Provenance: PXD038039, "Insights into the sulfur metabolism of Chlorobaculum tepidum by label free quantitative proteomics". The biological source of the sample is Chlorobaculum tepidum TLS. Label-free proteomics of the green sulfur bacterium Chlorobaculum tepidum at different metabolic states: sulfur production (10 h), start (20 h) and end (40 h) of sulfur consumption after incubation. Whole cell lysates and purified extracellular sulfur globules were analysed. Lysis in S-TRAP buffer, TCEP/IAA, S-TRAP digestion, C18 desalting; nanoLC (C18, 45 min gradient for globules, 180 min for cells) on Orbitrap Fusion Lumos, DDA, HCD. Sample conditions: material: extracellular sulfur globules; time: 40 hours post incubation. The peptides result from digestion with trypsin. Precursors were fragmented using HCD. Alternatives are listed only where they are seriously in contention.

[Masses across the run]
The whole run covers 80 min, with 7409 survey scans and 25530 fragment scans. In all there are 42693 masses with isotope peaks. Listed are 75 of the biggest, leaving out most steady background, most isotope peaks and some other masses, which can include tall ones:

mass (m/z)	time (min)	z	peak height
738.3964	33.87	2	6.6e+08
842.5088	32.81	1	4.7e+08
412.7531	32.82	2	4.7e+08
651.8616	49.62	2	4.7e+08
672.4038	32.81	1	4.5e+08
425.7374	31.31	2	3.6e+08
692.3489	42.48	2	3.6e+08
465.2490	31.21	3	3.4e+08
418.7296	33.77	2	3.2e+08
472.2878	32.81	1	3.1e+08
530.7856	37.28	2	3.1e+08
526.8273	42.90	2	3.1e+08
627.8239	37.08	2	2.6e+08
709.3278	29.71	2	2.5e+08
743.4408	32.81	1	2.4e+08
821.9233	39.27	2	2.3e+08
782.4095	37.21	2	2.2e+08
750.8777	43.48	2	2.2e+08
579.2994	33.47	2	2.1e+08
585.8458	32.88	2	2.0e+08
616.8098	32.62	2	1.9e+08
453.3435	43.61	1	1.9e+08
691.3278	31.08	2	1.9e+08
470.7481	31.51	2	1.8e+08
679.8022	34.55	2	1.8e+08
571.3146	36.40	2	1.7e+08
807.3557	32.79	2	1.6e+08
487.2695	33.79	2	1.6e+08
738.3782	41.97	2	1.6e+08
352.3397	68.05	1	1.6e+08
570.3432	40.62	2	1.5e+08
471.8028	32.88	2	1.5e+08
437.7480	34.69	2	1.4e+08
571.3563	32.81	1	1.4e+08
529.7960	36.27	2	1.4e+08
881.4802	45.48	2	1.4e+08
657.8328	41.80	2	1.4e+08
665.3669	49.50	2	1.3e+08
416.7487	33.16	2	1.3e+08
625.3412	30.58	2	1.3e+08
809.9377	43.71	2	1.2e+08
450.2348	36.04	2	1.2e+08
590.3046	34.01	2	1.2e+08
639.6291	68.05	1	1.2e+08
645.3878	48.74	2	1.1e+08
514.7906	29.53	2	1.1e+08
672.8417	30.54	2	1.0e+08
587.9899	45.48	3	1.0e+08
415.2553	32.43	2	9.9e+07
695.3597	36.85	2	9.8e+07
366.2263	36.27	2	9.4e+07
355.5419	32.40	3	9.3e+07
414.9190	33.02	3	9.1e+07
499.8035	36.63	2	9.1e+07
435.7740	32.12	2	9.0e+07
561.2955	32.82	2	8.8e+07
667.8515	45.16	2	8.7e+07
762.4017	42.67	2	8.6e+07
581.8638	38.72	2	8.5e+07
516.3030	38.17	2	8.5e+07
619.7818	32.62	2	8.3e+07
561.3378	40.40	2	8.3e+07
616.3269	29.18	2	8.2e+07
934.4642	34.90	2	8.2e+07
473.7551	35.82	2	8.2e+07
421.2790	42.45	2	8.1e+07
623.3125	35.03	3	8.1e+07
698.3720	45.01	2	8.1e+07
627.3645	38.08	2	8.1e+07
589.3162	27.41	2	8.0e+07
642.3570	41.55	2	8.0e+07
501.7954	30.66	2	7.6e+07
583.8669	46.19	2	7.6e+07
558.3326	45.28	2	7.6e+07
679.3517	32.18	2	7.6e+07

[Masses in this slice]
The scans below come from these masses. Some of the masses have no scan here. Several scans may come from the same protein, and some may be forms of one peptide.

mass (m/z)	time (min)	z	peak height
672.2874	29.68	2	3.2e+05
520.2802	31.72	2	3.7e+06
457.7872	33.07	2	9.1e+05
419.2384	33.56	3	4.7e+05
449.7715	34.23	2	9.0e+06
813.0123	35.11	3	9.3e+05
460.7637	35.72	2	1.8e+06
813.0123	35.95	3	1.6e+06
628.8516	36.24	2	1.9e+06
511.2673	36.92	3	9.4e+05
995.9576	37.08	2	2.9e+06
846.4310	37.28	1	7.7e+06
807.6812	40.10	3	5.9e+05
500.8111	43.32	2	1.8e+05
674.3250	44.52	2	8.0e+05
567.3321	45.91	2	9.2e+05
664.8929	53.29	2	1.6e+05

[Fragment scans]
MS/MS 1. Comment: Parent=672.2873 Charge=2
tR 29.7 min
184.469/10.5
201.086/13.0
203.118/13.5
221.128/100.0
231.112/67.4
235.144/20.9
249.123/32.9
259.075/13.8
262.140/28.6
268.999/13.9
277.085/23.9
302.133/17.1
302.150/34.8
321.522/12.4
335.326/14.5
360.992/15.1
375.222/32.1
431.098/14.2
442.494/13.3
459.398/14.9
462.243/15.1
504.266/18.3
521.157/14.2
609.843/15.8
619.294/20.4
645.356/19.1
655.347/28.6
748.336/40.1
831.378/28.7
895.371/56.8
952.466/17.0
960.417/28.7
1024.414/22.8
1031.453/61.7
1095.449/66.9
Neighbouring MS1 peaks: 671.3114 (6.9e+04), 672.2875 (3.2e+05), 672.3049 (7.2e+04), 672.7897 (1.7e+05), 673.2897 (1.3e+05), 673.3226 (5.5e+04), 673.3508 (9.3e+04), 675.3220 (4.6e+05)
Possible sequences:
1. FTAEM[Oxidation]EDELDK, probability 0.99
From: DNA topoisomerase 1 (topA, Q8KGB3)
Fragment annotation:
y2 262.14
y3 375.22
y4 504.27
y5 619.29
y6 748.34
y7 895.37
y8 1024.41
y9 1095.45
b2 249.12
y7-CH4SO 831.38
y8-CH4SO 960.42
y9-CH4SO 1031.45
b2-H2O 231.11
b3-H2O 302.15
a2 221.13
internal AE 201.09
internal EM[Oxidation]-H2O 259.08
internal EM[Oxidation] 277.09
internal TAE 302.13
internal EM[Oxidation]ED 521.16

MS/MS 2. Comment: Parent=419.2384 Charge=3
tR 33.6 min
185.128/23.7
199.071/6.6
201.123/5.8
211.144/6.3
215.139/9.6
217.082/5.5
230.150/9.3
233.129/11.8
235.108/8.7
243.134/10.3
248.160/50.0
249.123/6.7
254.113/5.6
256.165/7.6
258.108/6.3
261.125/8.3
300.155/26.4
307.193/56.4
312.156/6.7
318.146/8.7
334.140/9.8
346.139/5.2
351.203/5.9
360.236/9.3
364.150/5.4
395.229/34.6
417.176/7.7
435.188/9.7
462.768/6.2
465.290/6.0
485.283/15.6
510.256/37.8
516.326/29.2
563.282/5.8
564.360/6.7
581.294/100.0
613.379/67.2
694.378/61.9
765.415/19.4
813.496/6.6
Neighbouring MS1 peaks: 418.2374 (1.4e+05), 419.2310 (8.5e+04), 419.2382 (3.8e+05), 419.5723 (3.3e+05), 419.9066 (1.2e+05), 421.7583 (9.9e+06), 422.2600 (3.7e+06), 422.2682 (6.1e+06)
Possible sequences:
1. EALESLPGVGRK, probability 0.90
From: Endonuclease III (nth, Q8KBS3)
Fragment annotation:
y3 360.24
y5 516.33
y6 613.38
y6 2+ 307.19
y8 813.50
y9-H2O 2+ 462.77
Likely co-fragmented peptide: AALADFTK, charge 2, m/z 418.73; its peaks: y2 248.16, b3 256.17, y3 395.23, y4 510.26, y5 581.29, y6 694.38, y7 765.42

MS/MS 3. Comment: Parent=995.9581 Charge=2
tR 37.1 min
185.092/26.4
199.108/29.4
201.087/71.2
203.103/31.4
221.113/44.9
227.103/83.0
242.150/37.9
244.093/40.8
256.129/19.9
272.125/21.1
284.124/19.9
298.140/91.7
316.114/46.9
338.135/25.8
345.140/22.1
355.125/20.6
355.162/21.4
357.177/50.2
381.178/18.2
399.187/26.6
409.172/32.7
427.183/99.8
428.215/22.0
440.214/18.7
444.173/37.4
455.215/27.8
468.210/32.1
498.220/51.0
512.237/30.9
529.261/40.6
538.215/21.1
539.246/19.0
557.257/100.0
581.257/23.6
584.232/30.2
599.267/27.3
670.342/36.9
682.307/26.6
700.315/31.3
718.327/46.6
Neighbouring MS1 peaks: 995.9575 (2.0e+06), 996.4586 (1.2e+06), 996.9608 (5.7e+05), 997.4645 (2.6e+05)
Possible sequences:
1. AEDAGLISATSEQPEAEATT, probability 0.90
From: DNA topoisomerase 1 (topA, Q8KGB3)
Fragment annotation:
y2 221.11
y7 718.33
b2 201.09
b3 316.11
b5 444.17
b6 557.26
b7 670.34
y2-H2O 203.10
y7-H2O 700.32
b6-H2O 539.25
a6 529.26
internal AGL 242.15
internal DAG 244.09
internal AEA 272.13
internal PEA 298.14
internal SEQ 345.14
internal EQP 355.16
internal DAGL 357.18
internal PEAE 427.18
internal PEAEA 498.22
internal PEAEAT 599.27

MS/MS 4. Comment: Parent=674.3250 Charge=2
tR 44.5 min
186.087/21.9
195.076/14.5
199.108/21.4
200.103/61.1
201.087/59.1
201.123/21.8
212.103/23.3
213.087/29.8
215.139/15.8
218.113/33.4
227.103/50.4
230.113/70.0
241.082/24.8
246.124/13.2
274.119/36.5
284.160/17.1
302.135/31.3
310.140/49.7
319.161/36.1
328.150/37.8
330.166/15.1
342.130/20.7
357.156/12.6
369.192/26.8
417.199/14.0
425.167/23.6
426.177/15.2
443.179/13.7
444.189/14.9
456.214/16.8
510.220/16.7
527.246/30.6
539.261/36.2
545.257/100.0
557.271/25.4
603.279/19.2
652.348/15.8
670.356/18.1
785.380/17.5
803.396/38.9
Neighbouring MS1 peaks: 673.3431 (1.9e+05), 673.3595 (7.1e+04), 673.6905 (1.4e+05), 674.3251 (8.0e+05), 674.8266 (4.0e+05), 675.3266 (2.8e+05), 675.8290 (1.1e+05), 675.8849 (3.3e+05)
Possible sequences:
1. LSWSTLDPETQA, probability 0.90
From: DNA topoisomerase 1 (topA, Q8KGB3)
Fragment annotation:
y2 218.11
y3 319.16
y5 545.26
b2 201.12
b7 803.40
y2-H2O 200.10
y2-NH3 201.09
y3-NH3 302.14
y5-H2O 527.25
b3-H2O 369.19
b5-H2O 557.27
b6-H2O 670.36
b7-H2O 785.38
internal PET-H2O 310.14
internal PET 328.15
internal TLD 330.17
internal DPE 342.13
internal STLD 417.20
internal DPET 443.18

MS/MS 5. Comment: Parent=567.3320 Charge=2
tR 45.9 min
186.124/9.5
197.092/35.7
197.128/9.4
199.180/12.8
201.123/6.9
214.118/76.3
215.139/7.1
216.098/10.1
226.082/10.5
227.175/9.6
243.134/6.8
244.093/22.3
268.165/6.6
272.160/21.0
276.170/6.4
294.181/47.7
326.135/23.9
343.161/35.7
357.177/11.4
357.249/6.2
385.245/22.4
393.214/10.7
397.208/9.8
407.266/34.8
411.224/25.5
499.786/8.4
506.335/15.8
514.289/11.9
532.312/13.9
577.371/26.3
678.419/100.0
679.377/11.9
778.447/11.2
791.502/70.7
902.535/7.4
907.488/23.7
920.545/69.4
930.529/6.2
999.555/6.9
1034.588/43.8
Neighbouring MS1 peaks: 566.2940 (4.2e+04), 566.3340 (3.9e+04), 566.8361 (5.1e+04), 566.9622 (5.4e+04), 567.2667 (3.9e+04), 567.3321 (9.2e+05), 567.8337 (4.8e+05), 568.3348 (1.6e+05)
Possible sequences:
1. VNELTAVLFK, probability 0.99
From: Endonuclease III (nth, Q8KBS3)
Fragment annotation:
y2 294.18
y3 407.27
y4 506.34
y5 577.37
y6 678.42
y7 791.50
y8 920.55
y9 1034.59
b2 214.12
b3 343.16
y2-H2O 276.17
y8-H2O 902.54
b2-NH3 197.09
b3-NH3 326.14
a2 186.12
internal LT-H2O 197.13
internal LT 215.14
internal NE-CO 216.10
internal NE-H2O 226.08
internal EL 243.13
internal NE 244.09
internal TAV 272.16
internal NEL 357.18
internal LTAV 385.25

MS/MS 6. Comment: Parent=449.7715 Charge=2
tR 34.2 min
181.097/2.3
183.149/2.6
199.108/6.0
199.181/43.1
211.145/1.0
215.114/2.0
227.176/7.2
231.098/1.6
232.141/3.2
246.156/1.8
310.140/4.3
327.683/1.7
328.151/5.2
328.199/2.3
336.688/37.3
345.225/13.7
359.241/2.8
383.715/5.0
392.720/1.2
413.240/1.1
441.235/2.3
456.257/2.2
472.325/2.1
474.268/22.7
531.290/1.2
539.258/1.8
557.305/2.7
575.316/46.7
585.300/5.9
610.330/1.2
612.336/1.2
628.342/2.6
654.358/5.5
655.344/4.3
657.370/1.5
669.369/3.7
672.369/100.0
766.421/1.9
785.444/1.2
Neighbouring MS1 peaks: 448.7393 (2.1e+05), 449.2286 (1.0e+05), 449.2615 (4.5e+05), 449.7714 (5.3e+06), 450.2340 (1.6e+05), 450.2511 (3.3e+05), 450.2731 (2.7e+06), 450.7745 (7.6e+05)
Possible sequences:
1. IIPTELGR, probability 0.99
From: DNA topoisomerase 1 (topA, Q8KGB3)
Fragment annotation:
y2 232.14
y3 345.23
y4 474.27
y5 575.32
y6 672.37
y6 2+ 336.69
b2 227.18
y2-NH3 215.11
y3-NH3 328.20
y4-H2O 456.26
y5-H2O 557.31
y6-H2O 654.36
y6-NH3 655.34
y6-H2O 2+ 327.68
a2 199.18
internal PT-H2O 181.10
internal IP-CO 183.15
internal PT 199.11
internal IP 211.15
internal TE 231.10
internal PTE-H2O 310.14
internal PTE 328.15
internal IPTE 441.24

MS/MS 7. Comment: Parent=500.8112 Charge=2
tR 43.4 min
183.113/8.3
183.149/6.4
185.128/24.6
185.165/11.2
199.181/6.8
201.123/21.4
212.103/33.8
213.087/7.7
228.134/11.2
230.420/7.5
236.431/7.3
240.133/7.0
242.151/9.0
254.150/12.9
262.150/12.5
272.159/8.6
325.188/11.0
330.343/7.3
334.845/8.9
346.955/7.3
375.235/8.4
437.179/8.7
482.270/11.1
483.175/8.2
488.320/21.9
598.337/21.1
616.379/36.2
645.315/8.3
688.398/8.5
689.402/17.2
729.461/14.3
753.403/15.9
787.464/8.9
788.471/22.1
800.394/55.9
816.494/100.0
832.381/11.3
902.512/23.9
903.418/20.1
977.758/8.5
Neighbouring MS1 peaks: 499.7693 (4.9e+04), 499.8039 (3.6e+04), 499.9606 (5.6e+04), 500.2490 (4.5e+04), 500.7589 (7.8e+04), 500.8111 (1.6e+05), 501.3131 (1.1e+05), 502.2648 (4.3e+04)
Possible sequences:
1. ALSLQLLSR, probability 0.99
From: Phosphoribosylformylglycinamidine synthase subunit PurL (purL, Q8KD17)
Fragment annotation:
y2 262.15
y3 375.24
y4 488.32
y5 616.38
y6 729.46
y7 816.49
b2 185.13
b3 272.16
b3-H2O 254.15

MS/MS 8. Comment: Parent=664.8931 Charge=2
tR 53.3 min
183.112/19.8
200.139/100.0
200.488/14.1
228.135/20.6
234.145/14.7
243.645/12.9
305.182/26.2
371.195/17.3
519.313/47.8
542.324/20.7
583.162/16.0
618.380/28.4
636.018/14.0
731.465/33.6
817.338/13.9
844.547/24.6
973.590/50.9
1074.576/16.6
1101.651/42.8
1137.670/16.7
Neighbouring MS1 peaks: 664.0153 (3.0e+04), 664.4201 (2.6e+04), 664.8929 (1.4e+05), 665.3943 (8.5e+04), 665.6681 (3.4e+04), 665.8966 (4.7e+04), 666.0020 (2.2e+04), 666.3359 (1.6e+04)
Possible sequences:
1. NLQELLVTLASK, probability 0.99
From: Phosphoribosylformylglycinamidine synthase subunit PurL (purL, Q8KD17)
Fragment annotation:
y2 234.15
y3 305.18
y5 519.31
y6 618.38
y7 731.47
y8 844.55
y9 973.59
y10 1101.65
b2 228.14
y10-H2O 2+ 542.32
a2 200.14
internal LQE 371.20

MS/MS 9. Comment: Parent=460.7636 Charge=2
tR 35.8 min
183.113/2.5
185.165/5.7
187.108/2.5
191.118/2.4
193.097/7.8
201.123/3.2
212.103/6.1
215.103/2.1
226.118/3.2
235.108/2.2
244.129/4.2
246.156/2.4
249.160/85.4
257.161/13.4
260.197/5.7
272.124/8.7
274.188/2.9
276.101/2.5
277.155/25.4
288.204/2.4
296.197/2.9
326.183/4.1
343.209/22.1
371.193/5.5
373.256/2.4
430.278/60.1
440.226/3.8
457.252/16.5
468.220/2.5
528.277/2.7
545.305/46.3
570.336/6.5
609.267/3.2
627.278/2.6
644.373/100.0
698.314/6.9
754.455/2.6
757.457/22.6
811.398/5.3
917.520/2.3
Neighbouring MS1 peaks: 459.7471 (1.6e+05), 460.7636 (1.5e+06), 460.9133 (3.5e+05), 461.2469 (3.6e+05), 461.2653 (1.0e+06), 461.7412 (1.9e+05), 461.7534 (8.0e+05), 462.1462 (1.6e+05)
Possible sequences:
1. YLVDGVVR, probability 0.99
From: Phosphoribosylformylglycinamidine synthase subunit PurL (purL, Q8KD17)
Fragment annotation:
y2 274.19
y3 373.26
y4 430.28
y5 545.31
y6 644.37
y7 757.46
b2 277.16
y2-NH3 257.16
y5-NH3 528.28
a2 249.16
internal VD-CO 187.11
internal VD 215.10
internal VDG 272.12
internal VDGV 371.19
Likely co-fragmented peptide: YALLNPAR, charge 2, m/z 459.26; its peaks: b2 235.11, y2 246.16, y3 343.21, y4 457.25, y5 570.34, y7 754.46

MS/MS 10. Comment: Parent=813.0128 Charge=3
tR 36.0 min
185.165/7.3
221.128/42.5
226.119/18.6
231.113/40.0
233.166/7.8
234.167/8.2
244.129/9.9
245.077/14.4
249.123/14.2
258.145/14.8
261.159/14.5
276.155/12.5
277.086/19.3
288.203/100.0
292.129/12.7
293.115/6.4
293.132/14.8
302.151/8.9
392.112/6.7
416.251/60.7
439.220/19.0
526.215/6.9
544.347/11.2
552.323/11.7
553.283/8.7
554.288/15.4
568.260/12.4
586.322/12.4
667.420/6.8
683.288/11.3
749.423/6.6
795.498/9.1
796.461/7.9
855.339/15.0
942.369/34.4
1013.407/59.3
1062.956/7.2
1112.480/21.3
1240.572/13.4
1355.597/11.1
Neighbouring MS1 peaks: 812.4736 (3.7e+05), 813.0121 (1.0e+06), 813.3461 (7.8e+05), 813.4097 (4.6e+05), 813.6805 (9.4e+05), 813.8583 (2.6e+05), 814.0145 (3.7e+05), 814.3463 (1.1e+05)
Possible sequences:
1. FTAEM[Oxidation]EDELDKVASGDDEYEK, probability 0.99
From: DNA topoisomerase 1 (topA, Q8KGB3)
Fragment annotation:
y2 276.16
y3 439.22
y4 568.26
y5 683.29
y7 855.34
y8 942.37
y9 1013.41
y10 1112.48
y11 1240.57
y12 1355.60
b2 249.12
y2-H2O 258.15
b2-H2O 231.11
b3-H2O 302.15
a2 221.13
internal DK 244.13
internal ED 245.08
internal EM[Oxidation] 277.09
internal EY 293.12
internal M[Oxidation]ED 392.11

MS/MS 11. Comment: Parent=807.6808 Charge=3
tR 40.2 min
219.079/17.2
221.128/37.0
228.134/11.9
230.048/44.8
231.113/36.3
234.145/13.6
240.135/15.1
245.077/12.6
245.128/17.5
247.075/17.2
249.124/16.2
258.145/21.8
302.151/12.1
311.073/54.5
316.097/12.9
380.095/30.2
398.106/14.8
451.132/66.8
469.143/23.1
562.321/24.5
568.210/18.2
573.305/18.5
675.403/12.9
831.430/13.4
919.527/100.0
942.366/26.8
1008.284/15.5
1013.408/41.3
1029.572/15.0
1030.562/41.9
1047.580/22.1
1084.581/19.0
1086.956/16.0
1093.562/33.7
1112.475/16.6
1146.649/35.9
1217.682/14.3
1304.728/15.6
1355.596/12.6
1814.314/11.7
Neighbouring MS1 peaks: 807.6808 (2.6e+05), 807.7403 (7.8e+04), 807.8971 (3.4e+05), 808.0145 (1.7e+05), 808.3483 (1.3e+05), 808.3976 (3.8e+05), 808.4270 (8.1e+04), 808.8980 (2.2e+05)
Compared with scan 10, the neutral mass is about 16.00 Da lighter. Shared peaks include that scan's b2, y8, y9, y10 and y12.
Possible sequences:
1. FTAEMEDELDKVASGDDEYEK, probability 0.90
From: DNA topoisomerase 1 (topA, Q8KGB3)
Fragment annotation:
y8 942.37
y9 1013.41
y10 1112.48
y12 1355.60
y19 2+ 1086.96
b2 249.12
y2-H2O 258.15
b2-H2O 231.11
b3-H2O 302.15
a2 221.13

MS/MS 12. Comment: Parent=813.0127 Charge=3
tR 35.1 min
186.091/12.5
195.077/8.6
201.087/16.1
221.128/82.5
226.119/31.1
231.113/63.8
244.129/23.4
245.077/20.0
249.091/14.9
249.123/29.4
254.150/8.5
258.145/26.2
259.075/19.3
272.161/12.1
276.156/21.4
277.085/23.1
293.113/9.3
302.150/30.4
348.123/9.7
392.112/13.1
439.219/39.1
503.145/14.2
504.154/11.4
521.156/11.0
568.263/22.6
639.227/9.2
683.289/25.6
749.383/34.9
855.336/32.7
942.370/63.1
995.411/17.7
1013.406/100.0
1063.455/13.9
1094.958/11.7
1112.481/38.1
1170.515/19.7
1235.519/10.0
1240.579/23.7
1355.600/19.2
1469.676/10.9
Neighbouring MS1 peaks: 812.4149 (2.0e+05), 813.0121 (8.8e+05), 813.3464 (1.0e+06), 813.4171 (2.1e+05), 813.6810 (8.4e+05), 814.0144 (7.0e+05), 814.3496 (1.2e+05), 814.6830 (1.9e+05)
Same precursor as scan 10. The peaks in common include that scan's y4, y5, y7, y8, y9, y10, y11 and y12.
Possible sequences:
1. FTAEM[Oxidation]EDELDKVASGDDEYEK, probability 0.99
From: DNA topoisomerase 1 (topA, Q8KGB3)
Fragment annotation:
y2 276.16
y3 439.22
y4 568.26
y5 683.29
y7 855.34
y8 942.37
y9 1013.41
y10 1112.48
y11 1240.58
y12 1355.60
y19 2+ 1094.96
b2 249.12
y2-H2O 258.15
b2-H2O 231.11
b3-H2O 302.15
a2 221.13
internal AE 201.09
internal DK 244.13
internal ED 245.08
internal EM[Oxidation]-CO 249.09
internal EM[Oxidation]-H2O 259.08
internal EM[Oxidation] 277.09
internal EY 293.11
internal AEM[Oxidation] 348.12
internal M[Oxidation]ED 392.11
internal EM[Oxidation]ED 521.16

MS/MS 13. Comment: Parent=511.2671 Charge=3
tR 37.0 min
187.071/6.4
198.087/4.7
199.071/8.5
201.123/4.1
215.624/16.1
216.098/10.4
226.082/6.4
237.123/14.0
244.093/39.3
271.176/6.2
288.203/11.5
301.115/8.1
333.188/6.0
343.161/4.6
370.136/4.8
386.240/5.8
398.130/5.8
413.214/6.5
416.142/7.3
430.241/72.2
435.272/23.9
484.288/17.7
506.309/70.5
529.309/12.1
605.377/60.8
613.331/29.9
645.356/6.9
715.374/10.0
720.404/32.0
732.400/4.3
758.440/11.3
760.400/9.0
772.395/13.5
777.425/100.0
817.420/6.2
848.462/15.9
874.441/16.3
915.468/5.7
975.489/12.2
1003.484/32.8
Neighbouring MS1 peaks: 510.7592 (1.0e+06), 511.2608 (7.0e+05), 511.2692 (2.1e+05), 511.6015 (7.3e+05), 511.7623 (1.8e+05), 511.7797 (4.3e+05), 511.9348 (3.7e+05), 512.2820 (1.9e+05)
Possible sequences:
1. RLVDEFGGEVPASR, probability 0.99
From: Endonuclease III (nth, Q8KBS3)
Fragment annotation:
y3 333.19
y4 430.24
y4 2+ 215.62
y5 529.31
y7 715.37
y8 772.40
b4 484.29
b5 613.33
b6 760.40
b7 817.42
b8 874.44
b9 1003.48
y4-NH3 413.21
a6 732.40
a9 975.49
internal GGE-H2O 226.08
internal GGE 244.09
internal GGEV 343.16

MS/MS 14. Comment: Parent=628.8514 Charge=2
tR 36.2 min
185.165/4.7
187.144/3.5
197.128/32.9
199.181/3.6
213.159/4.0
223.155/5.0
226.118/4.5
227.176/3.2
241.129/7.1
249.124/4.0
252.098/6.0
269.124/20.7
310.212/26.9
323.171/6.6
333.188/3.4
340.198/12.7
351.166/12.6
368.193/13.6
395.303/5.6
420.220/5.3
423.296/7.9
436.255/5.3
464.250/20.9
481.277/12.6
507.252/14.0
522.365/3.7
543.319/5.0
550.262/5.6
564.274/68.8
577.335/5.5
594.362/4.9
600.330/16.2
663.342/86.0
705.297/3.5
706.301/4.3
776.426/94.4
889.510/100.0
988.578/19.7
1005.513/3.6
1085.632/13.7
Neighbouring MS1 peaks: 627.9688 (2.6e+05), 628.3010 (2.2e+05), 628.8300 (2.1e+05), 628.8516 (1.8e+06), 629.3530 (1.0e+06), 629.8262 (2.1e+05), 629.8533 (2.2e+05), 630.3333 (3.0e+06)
Possible sequences:
1. GNPVLIVGSSTGR, probability 0.98
From: Phosphoribosylformylglycinamidine synthase subunit PurL (purL, Q8KD17)
Fragment annotation:
y3 333.19
y4 420.22
y5 507.25
y6 564.27
y7 663.34
y8 776.43
y9 889.51
y10 988.58
y11 1085.63
y11 2+ 543.32
b3 269.12
b4 368.19
b5 481.28
b6 594.36
y7-H2O 2+ 323.17
y9-H2O 2+ 436.26
b3-NH3 252.10
b4-NH3 351.17
b5-NH3 464.25
b6-NH3 577.34
a3 241.13
a4 340.20
internal VL-CO 185.17
internal PV 197.13
internal LI-CO 199.18
internal VL 213.16
internal LI 227.18
internal PVL 310.21
internal PVLI 423.30
internal PVLIV 522.37

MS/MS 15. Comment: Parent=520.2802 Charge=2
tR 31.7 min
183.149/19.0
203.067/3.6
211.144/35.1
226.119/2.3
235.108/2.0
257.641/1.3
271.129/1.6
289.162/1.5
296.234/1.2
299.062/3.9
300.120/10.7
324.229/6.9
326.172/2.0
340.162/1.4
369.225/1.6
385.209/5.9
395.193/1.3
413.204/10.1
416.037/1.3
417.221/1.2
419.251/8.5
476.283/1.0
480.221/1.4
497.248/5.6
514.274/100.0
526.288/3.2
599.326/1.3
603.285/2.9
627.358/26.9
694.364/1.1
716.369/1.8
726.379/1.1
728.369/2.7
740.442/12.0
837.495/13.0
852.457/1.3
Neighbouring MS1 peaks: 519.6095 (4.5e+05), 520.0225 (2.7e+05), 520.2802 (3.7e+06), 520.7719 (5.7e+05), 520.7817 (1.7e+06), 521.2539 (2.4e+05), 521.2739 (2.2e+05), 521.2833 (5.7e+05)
Possible sequences:
1. SDPLIPQNR, probability 0.99
From: DNA topoisomerase 1 (topA, Q8KGB3)
Fragment annotation:
y2 289.16
y3 417.22
y4 514.27
y4 2+ 257.64
y5 627.36
y6 740.44
y7 837.50
y7 2+ 419.25
b2 203.07
b3 300.12
b4 413.20
b5 526.29
y4-NH3 497.25
b4-H2O 395.19
a4 385.21
internal PL-CO 183.15
internal PL 211.14
internal PQ 226.12
internal PLI 324.23
internal DPL 326.17
internal PQN 340.16

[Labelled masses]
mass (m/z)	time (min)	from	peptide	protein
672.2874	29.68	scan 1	FTAEM[Oxidation]EDELDK	topA
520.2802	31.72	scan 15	SDPLIPQNR	topA
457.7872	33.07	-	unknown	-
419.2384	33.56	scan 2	EALESLPGVGRK	nth
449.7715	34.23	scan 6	IIPTELGR	topA
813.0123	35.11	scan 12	FTAEM[Oxidation]EDELDKVASGDDEYEK	topA
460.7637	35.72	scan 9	YLVDGVVR	purL
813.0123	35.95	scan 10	FTAEM[Oxidation]EDELDKVASGDDEYEK	topA
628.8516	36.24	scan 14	GNPVLIVGSSTGR	purL
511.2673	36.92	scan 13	RLVDEFGGEVPASR	nth
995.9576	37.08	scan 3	AEDAGLISATSEQPEAEATT	topA
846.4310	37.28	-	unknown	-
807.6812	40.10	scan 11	FTAEMEDELDKVASGDDEYEK	topA
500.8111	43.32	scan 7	ALSLQLLSR	purL
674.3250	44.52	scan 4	LSWSTLDPETQA	topA
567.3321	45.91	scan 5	VNELTAVLFK	nth
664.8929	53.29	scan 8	NLQELLVTLASK	purL

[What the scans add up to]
- Scans 1, 3, 4, 6, 10, 11, 12 and 15: 6 peptides of DNA topoisomerase 1 (topA, Q8KGB3). These scans cover residues 524-531, 549-569, 587-595, 730-741 and 780-799 of its 799 residues.
- Scans 2, 5 and 13: 3 peptides of Endonuclease III (nth, Q8KBS3). These scans cover residues 50-59 and 98-123 of its 213 residues.
- Scans 7, 8, 9 and 14: 4 peptides of Phosphoribosylformylglycinamidine synthase subunit PurL (purL, Q8KD17). These scans cover residues 144-151, 203-215, 409-417 and 622-633 of its 759 residues.